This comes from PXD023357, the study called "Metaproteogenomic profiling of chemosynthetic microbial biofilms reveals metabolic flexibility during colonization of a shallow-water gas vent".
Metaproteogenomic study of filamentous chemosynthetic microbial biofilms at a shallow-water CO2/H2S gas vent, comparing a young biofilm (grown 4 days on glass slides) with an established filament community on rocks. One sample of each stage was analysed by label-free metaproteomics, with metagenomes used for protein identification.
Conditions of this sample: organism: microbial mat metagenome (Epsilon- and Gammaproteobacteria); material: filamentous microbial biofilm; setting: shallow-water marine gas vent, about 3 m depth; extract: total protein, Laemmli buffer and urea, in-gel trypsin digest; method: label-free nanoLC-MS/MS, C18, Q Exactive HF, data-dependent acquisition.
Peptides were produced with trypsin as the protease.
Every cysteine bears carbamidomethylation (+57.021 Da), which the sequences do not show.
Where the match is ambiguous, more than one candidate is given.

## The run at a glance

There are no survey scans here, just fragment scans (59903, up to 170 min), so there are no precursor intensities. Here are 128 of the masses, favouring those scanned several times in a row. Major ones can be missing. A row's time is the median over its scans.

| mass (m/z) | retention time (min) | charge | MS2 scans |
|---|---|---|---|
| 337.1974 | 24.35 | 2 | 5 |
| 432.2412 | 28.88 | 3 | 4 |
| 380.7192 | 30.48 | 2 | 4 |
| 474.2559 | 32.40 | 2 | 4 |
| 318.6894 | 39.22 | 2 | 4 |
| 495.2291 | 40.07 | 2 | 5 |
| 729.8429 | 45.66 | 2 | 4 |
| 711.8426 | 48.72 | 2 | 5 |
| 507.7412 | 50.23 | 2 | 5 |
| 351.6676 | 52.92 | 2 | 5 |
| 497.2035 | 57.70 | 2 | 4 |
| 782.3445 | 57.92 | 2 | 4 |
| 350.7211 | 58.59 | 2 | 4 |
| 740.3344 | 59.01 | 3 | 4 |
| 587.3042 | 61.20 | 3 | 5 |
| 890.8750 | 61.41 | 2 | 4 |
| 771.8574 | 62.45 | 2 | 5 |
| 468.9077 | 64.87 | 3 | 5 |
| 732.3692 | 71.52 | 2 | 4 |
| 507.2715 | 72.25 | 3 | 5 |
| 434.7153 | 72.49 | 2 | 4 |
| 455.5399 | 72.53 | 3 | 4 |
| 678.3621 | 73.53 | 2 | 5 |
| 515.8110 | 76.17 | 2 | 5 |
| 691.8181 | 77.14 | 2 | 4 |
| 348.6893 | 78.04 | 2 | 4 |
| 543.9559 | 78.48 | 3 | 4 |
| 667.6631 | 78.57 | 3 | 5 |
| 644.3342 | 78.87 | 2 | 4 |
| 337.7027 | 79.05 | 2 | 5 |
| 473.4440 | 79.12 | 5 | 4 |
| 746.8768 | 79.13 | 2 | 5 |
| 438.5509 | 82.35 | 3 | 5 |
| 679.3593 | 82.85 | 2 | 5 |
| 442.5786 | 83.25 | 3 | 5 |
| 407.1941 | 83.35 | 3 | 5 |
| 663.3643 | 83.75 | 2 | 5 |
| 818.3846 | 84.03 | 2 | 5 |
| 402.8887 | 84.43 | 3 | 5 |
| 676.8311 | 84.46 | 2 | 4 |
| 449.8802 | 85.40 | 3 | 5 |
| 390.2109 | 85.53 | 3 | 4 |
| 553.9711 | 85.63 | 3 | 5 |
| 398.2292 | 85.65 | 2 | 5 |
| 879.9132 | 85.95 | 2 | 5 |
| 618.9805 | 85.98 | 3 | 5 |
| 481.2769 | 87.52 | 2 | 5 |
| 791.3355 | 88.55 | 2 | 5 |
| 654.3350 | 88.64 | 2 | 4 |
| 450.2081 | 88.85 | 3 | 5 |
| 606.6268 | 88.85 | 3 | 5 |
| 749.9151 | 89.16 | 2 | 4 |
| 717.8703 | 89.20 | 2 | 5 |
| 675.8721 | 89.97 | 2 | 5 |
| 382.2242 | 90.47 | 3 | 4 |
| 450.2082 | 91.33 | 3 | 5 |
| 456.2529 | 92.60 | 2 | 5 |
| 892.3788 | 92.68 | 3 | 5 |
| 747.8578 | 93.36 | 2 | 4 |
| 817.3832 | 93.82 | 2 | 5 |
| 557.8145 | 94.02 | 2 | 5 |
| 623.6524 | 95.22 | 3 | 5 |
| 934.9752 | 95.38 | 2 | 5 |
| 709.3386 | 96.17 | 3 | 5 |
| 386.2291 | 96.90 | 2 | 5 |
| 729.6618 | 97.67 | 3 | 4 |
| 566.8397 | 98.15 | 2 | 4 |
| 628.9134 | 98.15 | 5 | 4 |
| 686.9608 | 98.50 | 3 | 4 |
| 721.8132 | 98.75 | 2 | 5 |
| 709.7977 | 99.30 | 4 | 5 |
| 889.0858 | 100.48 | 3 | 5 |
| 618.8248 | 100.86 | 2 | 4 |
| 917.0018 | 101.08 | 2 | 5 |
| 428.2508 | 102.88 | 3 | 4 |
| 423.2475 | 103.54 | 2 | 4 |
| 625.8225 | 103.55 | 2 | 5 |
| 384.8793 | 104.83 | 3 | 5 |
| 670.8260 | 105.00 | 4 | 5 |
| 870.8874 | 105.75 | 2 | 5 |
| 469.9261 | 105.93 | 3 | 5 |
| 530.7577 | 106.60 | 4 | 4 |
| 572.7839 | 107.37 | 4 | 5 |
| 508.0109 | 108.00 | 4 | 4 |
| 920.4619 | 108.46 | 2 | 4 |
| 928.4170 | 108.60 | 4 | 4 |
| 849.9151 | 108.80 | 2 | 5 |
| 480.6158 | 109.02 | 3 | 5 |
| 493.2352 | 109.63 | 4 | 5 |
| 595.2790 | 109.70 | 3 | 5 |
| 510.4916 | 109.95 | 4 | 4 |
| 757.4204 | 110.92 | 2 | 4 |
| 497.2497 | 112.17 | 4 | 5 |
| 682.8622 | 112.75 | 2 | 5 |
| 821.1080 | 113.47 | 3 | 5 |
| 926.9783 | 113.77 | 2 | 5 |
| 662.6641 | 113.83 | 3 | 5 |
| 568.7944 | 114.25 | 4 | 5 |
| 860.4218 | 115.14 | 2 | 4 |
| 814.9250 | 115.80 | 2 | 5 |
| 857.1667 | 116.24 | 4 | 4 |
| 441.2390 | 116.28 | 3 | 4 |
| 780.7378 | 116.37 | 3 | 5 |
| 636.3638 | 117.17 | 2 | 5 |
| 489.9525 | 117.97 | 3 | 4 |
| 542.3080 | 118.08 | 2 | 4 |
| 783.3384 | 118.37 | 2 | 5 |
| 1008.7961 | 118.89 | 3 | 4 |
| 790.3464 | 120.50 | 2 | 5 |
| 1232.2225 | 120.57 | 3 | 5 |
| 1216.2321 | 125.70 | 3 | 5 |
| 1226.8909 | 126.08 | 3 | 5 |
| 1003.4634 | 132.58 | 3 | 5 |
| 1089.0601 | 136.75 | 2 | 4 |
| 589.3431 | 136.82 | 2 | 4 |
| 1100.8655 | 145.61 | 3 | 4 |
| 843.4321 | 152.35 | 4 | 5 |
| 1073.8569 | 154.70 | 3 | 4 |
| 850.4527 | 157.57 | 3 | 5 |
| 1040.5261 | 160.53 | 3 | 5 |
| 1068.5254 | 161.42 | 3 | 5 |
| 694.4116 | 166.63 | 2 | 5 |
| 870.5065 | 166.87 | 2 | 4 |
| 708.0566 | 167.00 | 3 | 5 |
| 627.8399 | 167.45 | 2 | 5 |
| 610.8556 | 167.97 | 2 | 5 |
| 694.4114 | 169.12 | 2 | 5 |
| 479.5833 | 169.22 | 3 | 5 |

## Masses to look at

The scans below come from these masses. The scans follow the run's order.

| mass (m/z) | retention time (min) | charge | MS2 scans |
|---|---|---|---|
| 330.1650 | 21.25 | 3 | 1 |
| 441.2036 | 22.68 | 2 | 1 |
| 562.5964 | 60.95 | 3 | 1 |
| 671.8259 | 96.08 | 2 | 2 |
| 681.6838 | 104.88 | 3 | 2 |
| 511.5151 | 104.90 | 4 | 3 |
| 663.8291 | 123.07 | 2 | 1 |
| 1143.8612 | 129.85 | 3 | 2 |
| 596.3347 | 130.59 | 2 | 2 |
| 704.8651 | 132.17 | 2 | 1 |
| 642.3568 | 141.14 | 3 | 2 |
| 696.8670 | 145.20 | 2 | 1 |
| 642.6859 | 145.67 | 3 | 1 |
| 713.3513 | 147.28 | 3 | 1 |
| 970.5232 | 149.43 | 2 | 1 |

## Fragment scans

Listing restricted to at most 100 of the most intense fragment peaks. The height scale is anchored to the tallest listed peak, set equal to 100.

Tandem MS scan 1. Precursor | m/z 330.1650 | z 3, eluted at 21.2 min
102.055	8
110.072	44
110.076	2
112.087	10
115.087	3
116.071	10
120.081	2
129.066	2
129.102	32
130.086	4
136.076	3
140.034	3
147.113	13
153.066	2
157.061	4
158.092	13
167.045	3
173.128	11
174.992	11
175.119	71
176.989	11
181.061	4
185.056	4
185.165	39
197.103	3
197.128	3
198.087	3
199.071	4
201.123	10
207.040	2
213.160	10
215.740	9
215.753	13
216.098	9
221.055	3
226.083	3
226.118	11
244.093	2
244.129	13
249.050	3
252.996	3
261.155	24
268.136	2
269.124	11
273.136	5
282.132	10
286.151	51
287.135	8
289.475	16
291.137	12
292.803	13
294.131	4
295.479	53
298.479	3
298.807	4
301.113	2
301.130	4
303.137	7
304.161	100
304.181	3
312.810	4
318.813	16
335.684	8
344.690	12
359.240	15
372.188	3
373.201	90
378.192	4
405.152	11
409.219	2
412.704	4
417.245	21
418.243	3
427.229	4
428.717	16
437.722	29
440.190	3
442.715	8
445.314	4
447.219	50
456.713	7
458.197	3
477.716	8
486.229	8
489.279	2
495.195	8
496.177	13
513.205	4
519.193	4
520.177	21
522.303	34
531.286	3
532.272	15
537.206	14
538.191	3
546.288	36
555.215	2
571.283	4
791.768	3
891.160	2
Peptide matches:
1. NEGRDLER - firm
Assigned peaks: 175.119 (y1), 304.161 (y2), 417.245 (y3), 532.272 (y4), 344.690 (y5²⁺), 373.201 (y6²⁺), 437.722 (y7²⁺), 244.093 (b2), 301.113 (b3), 158.092 (y1-NH3), 286.151 (y2-H2O), 287.135 (y2-NH3), 335.684 (y5-H2O²⁺), 428.717 (y7-H2O²⁺), 226.083 (b2-H2O), 440.190 (b4-NH3), 555.215 (b5-NH3), 216.098 (a2), 458.197 (int(EGRD)), 102.055 (immonium E), 112.087 (immonium R-NH3)

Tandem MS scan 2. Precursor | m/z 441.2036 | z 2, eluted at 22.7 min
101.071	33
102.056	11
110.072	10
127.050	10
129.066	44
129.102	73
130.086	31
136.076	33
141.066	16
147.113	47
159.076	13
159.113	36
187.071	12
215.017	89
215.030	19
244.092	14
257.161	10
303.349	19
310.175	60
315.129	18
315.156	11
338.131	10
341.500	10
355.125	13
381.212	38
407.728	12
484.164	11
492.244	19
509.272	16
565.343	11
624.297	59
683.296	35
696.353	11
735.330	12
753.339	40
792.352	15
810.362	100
Peptide matches:
1. AGEDQAYK - firm
Assigned peaks: 147.113 (y1), 310.175 (y2), 381.212 (y3), 509.272 (y4), 624.297 (y5), 753.339 (y6), 810.362 (y7), 129.066 (b2), 129.102 (y1-H2O), 130.086 (y1-NH3), 492.244 (y4-NH3), 735.330 (y6-H2O), 792.352 (y7-H2O), 355.125 (b4-H2O), 484.164 (b5-NH3), 101.071 (a2), 159.076 (int(GE-CO)), 187.071 (int(GE)), 244.092 (int(DQ)), 315.129 (int(DQA)), 102.056 (immonium E), 136.076 (immonium Y)

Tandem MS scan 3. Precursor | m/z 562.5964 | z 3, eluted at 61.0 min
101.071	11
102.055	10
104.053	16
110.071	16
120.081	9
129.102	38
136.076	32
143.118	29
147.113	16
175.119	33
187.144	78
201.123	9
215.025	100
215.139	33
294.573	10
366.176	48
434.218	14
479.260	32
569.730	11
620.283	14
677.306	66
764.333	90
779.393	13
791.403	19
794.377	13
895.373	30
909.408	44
Peptide matches: unknown

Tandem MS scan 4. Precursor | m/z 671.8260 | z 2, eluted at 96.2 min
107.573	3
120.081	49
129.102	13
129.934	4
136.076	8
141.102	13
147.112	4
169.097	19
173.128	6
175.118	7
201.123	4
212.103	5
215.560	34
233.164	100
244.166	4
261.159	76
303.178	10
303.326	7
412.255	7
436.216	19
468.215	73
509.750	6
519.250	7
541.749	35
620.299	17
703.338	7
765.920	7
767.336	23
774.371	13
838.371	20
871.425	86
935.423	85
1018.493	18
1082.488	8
Peptide matches:
1. LFFPAM[Oxidation]TSEQR - firm
Assigned peaks: 175.118 (y1), 303.178 (y2), 519.250 (y4), 620.299 (y5), 767.336 (y6), 838.371 (y7), 935.423 (y8), 468.215 (y8²⁺), 1082.488 (y9), 541.749 (y9²⁺), 261.159 (b2), 703.338 (y6-CH4SO), 774.371 (y7-CH4SO), 871.425 (y8-CH4SO), 436.216 (y8-CH4SO²⁺), 1018.493 (y9-CH4SO), 509.750 (y9-CH4SO²⁺), 233.164 (a2), 141.102 (int(PA-CO)), 169.097 (int(PA)), 120.081 (immonium F)

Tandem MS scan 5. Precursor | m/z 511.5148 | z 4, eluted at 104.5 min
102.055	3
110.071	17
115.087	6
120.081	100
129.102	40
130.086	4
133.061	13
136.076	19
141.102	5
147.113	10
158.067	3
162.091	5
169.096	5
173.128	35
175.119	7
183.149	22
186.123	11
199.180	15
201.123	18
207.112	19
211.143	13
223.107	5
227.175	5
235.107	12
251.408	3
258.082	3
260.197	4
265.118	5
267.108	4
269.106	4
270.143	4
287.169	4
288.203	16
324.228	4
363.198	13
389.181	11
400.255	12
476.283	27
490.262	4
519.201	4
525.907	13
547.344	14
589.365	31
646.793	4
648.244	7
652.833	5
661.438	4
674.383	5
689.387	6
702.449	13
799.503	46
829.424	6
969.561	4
Peptide matches:
1. FSYMHEYTGKPLLLSTR - firm
Assigned peaks: 175.119 (y1), 363.198 (y3), 476.283 (y4), 589.365 (y5), 702.449 (y6), 799.503 (y7), 400.255 (y7²⁺), 689.387 (y12²⁺), 235.107 (b2), 207.112 (a2), 173.128 (int(LS-CO)), 183.149 (int(PL-CO)), 186.123 (int(GK)), 199.180 (int(LL-CO)), 201.123 (int(LS)), 211.143 (int(PL)), 227.175 (int(LL)), 265.118 (int(YT)), 267.108 (int(HE)), 269.106 (int(MH)), 287.169 (int(TGK)), 324.228 (int(PLL)), 519.201 (int(SYMH)), 102.055 (immonium E), 110.071 (immonium H), 120.081 (immonium F), 136.076 (immonium Y)

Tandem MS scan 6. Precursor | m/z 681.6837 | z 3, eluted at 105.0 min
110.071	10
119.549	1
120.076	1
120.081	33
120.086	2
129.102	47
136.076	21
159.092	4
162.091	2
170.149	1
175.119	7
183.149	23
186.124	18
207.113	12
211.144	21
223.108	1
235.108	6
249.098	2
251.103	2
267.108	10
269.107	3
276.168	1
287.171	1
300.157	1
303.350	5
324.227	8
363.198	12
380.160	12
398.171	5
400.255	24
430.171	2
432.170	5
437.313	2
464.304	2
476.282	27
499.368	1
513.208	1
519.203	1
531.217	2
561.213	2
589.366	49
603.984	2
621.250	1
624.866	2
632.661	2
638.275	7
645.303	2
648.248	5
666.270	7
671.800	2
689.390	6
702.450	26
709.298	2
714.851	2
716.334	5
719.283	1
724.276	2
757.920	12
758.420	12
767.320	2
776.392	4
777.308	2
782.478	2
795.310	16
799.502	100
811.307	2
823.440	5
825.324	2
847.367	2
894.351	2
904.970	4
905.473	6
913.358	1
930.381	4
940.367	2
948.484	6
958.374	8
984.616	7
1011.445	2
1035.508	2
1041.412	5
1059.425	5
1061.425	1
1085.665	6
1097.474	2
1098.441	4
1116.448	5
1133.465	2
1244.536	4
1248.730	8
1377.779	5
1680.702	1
The same neutral mass as scan 5, at another charge. The peaks in common include that scan's y1, y3, y4, y5, y6, y7, y7²⁺ and y12²⁺.
Peptide matches:
1. FSYMHEYTGKPLLLSTR - firm
Assigned peaks: 175.119 (y1), 276.168 (y2), 363.198 (y3), 476.282 (y4), 589.366 (y5), 702.450 (y6), 799.502 (y7), 400.255 (y7²⁺), 464.304 (y8²⁺), 984.616 (y9), 1085.665 (y10), 1248.730 (y11), 624.866 (y11²⁺), 1377.779 (y12), 689.390 (y12²⁺), 757.920 (y13²⁺), 823.440 (y14²⁺), 904.970 (y15²⁺), 948.484 (y16²⁺), 632.661 (y16³⁺), 235.108 (b2), 398.171 (b3), 666.270 (b5), 795.310 (b6), 958.374 (b7), 1059.425 (b8), 1116.448 (b9), 1244.536 (b10), 782.478 (y7-NH3), 380.160 (b3-H2O), 777.308 (b6-H2O), 940.367 (b7-H2O), 1041.412 (b8-H2O), 1098.441 (b9-H2O), 207.113 (a2), 638.275 (a5), 767.320 (a6), 930.381 (a7), 183.149 (int(PL-CO)), 186.124 (int(GK)), 211.144 (int(PL)), 223.108 (int(SY-CO)), 249.098 (int(HE-H2O)), 251.103 (int(SY)), 267.108 (int(HE)), 269.107 (int(MH)), 287.171 (int(TGK)), 324.227 (int(PLL)), 430.171 (int(HEY)), 432.170 (int(YMH)), 437.313 (int(PLLL)), 519.203 (int(SYMH)), 531.217 (int(HEYT)), 561.213 (int(YMHE)), 110.071 (immonium H), 120.081 (immonium F), 136.076 (immonium Y), 758.420 (y13²⁺ iso1), 905.473 (y15²⁺ iso1)

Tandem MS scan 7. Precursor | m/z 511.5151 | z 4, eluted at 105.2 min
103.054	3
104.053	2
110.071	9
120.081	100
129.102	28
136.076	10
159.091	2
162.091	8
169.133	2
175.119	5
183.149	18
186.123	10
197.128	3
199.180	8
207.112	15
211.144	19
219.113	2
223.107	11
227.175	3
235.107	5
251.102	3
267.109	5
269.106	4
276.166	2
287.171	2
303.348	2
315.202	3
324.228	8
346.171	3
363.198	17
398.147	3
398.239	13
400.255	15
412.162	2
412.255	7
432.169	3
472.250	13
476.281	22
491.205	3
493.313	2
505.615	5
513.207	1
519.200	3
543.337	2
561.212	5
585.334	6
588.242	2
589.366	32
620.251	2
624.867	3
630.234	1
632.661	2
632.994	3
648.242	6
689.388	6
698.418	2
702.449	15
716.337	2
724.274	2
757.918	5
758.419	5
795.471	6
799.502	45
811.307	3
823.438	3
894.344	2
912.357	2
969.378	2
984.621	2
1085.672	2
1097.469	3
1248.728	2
Same precursor as scan 5. Shared peaks include that scan's y1, y3, y4, y5, y6, y7, y7²⁺ and y12²⁺.
Peptide matches:
1. FSYMHEYTGKPLLLSTR - firm
Assigned peaks: 175.119 (y1), 276.166 (y2), 363.198 (y3), 476.281 (y4), 589.366 (y5), 702.449 (y6), 799.502 (y7), 400.255 (y7²⁺), 984.621 (y9), 1085.672 (y10), 543.337 (y10²⁺), 1248.728 (y11), 624.867 (y11²⁺), 689.388 (y12²⁺), 757.918 (y13²⁺), 505.615 (y13³⁺), 823.438 (y14²⁺), 632.661 (y16³⁺), 235.107 (b2), 346.171 (y3-NH3), 207.112 (a2), 183.149 (int(PL-CO)), 186.123 (int(GK)), 199.180 (int(LL-CO)), 211.144 (int(PL)), 223.107 (int(SY-CO)), 227.175 (int(LL)), 251.102 (int(SY)), 267.109 (int(HE)), 269.106 (int(MH)), 287.171 (int(TGK)), 324.228 (int(PLL)), 398.147 (int(MHE)), 432.169 (int(YMH)), 519.200 (int(SYMH)), 561.212 (int(YMHE)), 104.053 (immonium M), 110.071 (immonium H), 120.081 (immonium F), 136.076 (immonium Y), 632.994 (y16³⁺ iso1), 758.419 (y13²⁺ iso1)

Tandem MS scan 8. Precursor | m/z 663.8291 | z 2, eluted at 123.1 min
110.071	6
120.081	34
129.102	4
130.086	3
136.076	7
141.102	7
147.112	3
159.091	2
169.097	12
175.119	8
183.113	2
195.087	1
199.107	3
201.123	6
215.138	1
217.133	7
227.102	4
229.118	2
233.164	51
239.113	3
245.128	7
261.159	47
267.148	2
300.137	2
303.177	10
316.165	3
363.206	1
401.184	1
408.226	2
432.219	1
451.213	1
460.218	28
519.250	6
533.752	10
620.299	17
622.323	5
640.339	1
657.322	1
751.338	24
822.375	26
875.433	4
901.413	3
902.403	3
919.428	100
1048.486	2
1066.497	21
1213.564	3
Against scan 4, this peptide measures about 15.99 Da lighter. Shared peaks include scan 4's b2, y1, y2, y4 and y5. Shifted by that mass, divided by the ion's charge: that scan's y6 to 751.338, y7 to 822.375, y8 to 919.428, y8²⁺ to 460.218, y9 to 1066.497.
Peptide matches:
1. LFFPAMTSEQR - firm
Assigned peaks: 175.119 (y1), 303.177 (y2), 432.219 (y3), 519.250 (y4), 620.299 (y5), 751.338 (y6), 822.375 (y7), 919.428 (y8), 460.218 (y8²⁺), 1066.497 (y9), 533.752 (y9²⁺), 1213.564 (y10), 261.159 (b2), 408.226 (b3), 901.413 (y8-H2O), 902.403 (y8-NH3), 451.213 (y8-H2O²⁺), 1048.486 (y9-H2O), 233.164 (a2), 141.102 (int(PA-CO)), 169.097 (int(PA)), 217.133 (int(FP-CO)), 245.128 (int(FP)), 300.137 (int(PAM)), 316.165 (int(FPA)), 401.184 (int(PAMT)), 120.081 (immonium F)

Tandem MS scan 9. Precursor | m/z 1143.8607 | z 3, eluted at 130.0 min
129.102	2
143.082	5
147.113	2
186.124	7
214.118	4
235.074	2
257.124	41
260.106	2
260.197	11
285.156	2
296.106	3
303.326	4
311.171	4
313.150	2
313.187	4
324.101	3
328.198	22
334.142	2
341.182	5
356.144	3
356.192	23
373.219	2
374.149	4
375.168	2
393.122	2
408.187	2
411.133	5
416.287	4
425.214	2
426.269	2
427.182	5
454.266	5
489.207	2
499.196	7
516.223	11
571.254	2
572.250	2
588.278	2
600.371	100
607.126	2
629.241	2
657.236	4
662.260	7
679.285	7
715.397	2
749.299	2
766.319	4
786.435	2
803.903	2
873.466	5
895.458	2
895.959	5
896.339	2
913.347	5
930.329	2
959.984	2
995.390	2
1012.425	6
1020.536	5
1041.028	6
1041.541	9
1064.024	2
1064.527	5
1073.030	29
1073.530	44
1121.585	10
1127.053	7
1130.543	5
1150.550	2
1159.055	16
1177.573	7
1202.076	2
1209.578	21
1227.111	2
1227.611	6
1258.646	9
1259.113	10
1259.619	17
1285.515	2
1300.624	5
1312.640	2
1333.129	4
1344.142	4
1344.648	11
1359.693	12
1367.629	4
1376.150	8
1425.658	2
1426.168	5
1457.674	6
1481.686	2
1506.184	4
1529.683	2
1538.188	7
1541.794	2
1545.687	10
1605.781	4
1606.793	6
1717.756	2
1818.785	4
Peptide matches:
1. AANVCYSMVNGMPEEAIMVTHTFSADPSGTLK selected as M+1 - tentative
2. AANVCYSMVN[Deamidated]GMPEEAIMVTHTFSADPSGTLK - speculative
Assigned peaks for the first candidate: 147.113 (y1), 260.197 (y2), 143.082 (b2), 257.124 (b3), 356.192 (b4), 516.223 (b5), 679.285 (b6), 766.319 (b7), 129.102 (y1-H2O), 1344.648 (y13-NH3), 499.196 (b5-NH3), 662.260 (b6-NH3), 749.299 (b7-NH3), 328.198 (a4)

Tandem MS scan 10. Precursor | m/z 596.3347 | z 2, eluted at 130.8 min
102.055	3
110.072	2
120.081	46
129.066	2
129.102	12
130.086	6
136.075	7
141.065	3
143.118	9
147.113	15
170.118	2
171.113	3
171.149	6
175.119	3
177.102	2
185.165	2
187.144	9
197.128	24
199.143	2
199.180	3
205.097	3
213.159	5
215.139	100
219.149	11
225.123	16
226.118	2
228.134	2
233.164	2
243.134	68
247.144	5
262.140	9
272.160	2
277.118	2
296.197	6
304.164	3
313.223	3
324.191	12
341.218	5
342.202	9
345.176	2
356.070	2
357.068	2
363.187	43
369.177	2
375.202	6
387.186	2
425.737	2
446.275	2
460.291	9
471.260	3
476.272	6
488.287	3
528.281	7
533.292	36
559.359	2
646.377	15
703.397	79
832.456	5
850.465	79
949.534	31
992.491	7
Peptide matches:
1. ELVFGLGITDK - firm
Assigned peaks: 147.113 (y1), 262.140 (y2), 363.187 (y3), 476.272 (y4), 533.292 (y5), 646.377 (y6), 703.397 (y7), 850.465 (y8), 425.737 (y8²⁺), 949.534 (y9), 243.134 (b2), 342.202 (b3), 129.102 (y1-H2O), 130.086 (y1-NH3), 345.176 (y3-H2O), 832.456 (y8-H2O), 225.123 (b2-H2O), 324.191 (b3-H2O), 471.260 (b4-H2O), 528.281 (b5-H2O), 102.055 (a1), 215.139 (a2), 143.118 (int(GL-CO)), 171.113 (int(GL)), 177.102 (int(FG-CO)), 185.165 (int(LV-CO)), 205.097 (int(FG)), 213.159 (int(LV)), 219.149 (int(VF-CO)), 228.134 (int(GLG)), 247.144 (int(VF)), 272.160 (int(GIT)), 304.164 (int(VFG)), 341.218 (int(GLGI)), 375.202 (int(FGLG)), 387.186 (int(GITD)), 120.081 (immonium F)

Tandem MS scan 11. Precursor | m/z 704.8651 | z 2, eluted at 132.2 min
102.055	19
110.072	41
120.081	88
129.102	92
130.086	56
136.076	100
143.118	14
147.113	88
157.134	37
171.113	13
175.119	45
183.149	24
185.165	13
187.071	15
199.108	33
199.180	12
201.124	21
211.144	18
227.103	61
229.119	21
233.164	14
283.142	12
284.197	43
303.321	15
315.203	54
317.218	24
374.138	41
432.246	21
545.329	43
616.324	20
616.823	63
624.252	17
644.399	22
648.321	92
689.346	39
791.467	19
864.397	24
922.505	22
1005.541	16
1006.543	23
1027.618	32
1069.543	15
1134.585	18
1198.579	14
Peptide matches:
1. LPEM[Oxidation]MFVIDAVK - good
Assigned peaks: 147.113 (y1), 317.218 (y3), 432.246 (y4), 545.329 (y5), 644.399 (y6), 791.467 (y7), 922.505 (y8), 1069.543 (y9), 1198.579 (y10), 648.321 (y11²⁺), 211.144 (b2), 864.397 (b7), 129.102 (y1-H2O), 130.086 (y1-NH3), 1005.541 (y9-CH4SO), 1134.585 (y10-CH4SO), 616.324 (y11-CH4SO²⁺), 183.149 (a2), 374.138 (int(PEM[Oxidation])), 102.055 (immonium E), 120.081 (immonium F)

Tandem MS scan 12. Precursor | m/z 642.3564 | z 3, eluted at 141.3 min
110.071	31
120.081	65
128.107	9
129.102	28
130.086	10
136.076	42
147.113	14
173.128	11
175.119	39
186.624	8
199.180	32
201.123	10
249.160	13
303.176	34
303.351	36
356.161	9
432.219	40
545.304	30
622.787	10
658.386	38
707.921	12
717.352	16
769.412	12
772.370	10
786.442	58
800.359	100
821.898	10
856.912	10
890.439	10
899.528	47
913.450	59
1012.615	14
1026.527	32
Peptide matches:
1. RQDGNTGAILIQLLEQR - firm
Assigned peaks: 175.119 (y1), 303.176 (y2), 432.219 (y3), 545.304 (y4), 658.386 (y5), 786.442 (y6), 899.528 (y7), 1012.615 (y8), 800.359 (b8), 913.450 (b9), 1026.527 (b10), 769.412 (y6-NH3), 356.161 (b7-H2O²⁺), 772.370 (a8)

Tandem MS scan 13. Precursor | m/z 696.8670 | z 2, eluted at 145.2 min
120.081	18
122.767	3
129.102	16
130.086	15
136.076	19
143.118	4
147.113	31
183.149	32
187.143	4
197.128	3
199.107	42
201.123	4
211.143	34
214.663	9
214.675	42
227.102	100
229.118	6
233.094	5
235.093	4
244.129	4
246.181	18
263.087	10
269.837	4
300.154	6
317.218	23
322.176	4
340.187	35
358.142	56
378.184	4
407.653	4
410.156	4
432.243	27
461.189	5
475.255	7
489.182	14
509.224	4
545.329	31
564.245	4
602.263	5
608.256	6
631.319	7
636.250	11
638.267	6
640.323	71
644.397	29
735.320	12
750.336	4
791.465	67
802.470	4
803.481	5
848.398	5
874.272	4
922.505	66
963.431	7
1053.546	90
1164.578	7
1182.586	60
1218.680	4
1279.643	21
Relative to scan 11, the neutral mass is about 16.00 Da lighter. Recurring here: scan 11's b2, y1, y3, y4, y5, y6, y7 and y8. Shifted by that mass, divided by the ion's charge: that scan's b7 to 848.398, y9 to 1053.546, y10 to 1182.586, y11²⁺ to 640.323.
Peptide matches:
1. LPEMMFVIDAVK - firm
Assigned peaks: 147.113 (y1), 246.181 (y2), 317.218 (y3), 432.243 (y4), 545.329 (y5), 644.397 (y6), 791.465 (y7), 922.505 (y8), 1053.546 (y9), 1182.586 (y10), 1279.643 (y11), 640.323 (y11²⁺), 211.143 (b2), 340.187 (b3), 602.263 (b5), 848.398 (b7), 129.102 (y1-H2O), 130.086 (y1-NH3), 1164.578 (y10-H2O), 631.319 (y11-H2O²⁺), 322.176 (b3-H2O), 183.149 (a2), 199.107 (int(PE-CO)), 201.123 (int(ID-CO)), 227.102 (int(PE)), 229.118 (int(ID)), 235.093 (int(MM-CO)), 263.087 (int(MM)), 300.154 (int(IDA)), 358.142 (int(PEM)), 378.184 (int(MFV)), 410.156 (int(MMF)), 475.255 (int(FVID)), 489.182 (int(PEMM)), 509.224 (int(MMFV)), 636.250 (int(PEMMF)), 735.320 (int(PEMMFV)), 120.081 (immonium F)

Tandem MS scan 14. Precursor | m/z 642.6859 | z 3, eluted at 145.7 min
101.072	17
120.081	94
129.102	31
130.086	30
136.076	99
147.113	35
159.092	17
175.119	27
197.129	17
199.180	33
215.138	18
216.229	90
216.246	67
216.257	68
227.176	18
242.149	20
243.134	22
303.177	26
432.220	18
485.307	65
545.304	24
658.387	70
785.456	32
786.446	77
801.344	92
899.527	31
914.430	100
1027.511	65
Against scan 12, this peptide measures about 0.99 Da heavier. Recurring here: scan 12's y1, y2, y3, y4, y5, y6 and y7. Shifted by that mass: scan 12's b8 to 801.344, b9 to 914.430, b10 to 1027.511.
Peptide matches:
1. RQDGN[Deamidated]TGAILIQLLEQR - fair
2. RQ[Deamidated]DGNTGAILIQLLEQR - speculative
Assigned peaks for the first candidate: 175.119 (y1), 303.177 (y2), 432.220 (y3), 545.304 (y4), 658.387 (y5), 786.446 (y6), 899.527 (y7), 801.344 (b8), 914.430 (b9), 1027.511 (b10), 199.180 (int(IL-CO)), 215.138 (int(LE-CO)), 227.176 (int(IL)), 242.149 (int(IQ)), 243.134 (int(LE)), 101.072 (immonium Q)

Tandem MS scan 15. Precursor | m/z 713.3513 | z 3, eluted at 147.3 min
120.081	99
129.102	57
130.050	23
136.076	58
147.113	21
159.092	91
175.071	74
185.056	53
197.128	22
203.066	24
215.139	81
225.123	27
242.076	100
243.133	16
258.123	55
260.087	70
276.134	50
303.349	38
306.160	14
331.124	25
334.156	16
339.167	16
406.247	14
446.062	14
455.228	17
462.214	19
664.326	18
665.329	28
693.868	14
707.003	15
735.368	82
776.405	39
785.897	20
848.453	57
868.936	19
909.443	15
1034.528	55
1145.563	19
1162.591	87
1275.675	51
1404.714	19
Peptide matches:
1. DSGAAWFQIQWLAEEMKK - firm
Assigned peaks: 147.113 (y1), 406.247 (y3), 664.326 (y5), 735.368 (y6), 848.453 (y7), 1034.528 (y8), 1162.591 (y9), 1275.675 (y10), 868.936 (y13²⁺), 203.066 (b2), 260.087 (b3), 331.124 (b4), 129.102 (y1-H2O), 1145.563 (y9-NH3), 185.056 (b2-H2O), 242.076 (b3-H2O), 175.071 (a2), 258.123 (int(AW)), 276.134 (int(FQ)), 306.160 (int(WF-CO)), 334.156 (int(WF)), 462.214 (int(WFQ)), 120.081 (immonium F), 159.092 (immonium W)

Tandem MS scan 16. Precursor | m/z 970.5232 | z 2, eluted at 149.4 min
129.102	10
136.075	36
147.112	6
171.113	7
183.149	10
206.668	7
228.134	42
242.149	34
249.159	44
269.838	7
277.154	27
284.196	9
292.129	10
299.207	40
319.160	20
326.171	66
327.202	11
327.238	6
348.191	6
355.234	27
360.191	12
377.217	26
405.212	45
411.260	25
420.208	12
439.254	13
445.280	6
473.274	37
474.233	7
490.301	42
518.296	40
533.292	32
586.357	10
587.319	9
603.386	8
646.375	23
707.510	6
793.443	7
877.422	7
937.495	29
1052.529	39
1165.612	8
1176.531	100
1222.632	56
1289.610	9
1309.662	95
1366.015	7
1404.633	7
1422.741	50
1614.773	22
Peptide matches:
1. LYAGLLSGIEGSFVLTGDK - firm
Assigned peaks: 147.112 (y1), 319.160 (y3), 420.208 (y4), 533.292 (y5), 1052.529 (y10), 1165.612 (y11), 1222.632 (y12), 1309.662 (y13), 1422.741 (y14), 277.154 (b2), 348.191 (b3), 405.212 (b4), 518.296 (b5), 129.102 (y1-H2O), 249.159 (a2), 377.217 (a4), 490.301 (a5), 242.149 (int(AGL)), 284.196 (int(GLL)), 292.129 (int(YAG)), 355.234 (int(AGLL)), 136.075 (immonium Y)
Probably co-isolated: IGGVPLDIPSDWLDNMAK [z=2] - 171.113 (b2), 228.134 (b3), 327.202 (b4), 877.422 (y7), 1176.531 (y10), 1289.610 (y11), 1614.773 (y14)

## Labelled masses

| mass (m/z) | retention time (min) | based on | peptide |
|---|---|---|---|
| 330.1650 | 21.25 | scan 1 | NEGRDLER |
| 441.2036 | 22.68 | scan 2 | AGEDQAYK |
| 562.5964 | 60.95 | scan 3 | unlabelled |
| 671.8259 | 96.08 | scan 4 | LFFPAM[Oxidation]TSEQR |
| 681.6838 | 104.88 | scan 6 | FSYMHEYTGKPLLLSTR |
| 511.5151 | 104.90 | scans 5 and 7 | FSYMHEYTGKPLLLSTR |
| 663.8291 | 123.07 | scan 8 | LFFPAMTSEQR |
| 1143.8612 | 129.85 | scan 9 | AANVCYSMVNGMPEEAIMVTHTFSADPSGTLK selected as M+1 (uncertain) |
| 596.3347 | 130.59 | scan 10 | ELVFGLGITDK |
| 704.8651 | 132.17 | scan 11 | LPEM[Oxidation]MFVIDAVK |
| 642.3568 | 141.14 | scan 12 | RQDGNTGAILIQLLEQR |
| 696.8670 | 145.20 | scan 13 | LPEMMFVIDAVK |
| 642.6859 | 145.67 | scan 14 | RQDGN[Deamidated]TGAILIQLLEQR (site uncertain) |
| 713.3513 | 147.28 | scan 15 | DSGAAWFQIQWLAEEMKK |
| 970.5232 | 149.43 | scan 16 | LYAGLLSGIEGSFVLTGDK |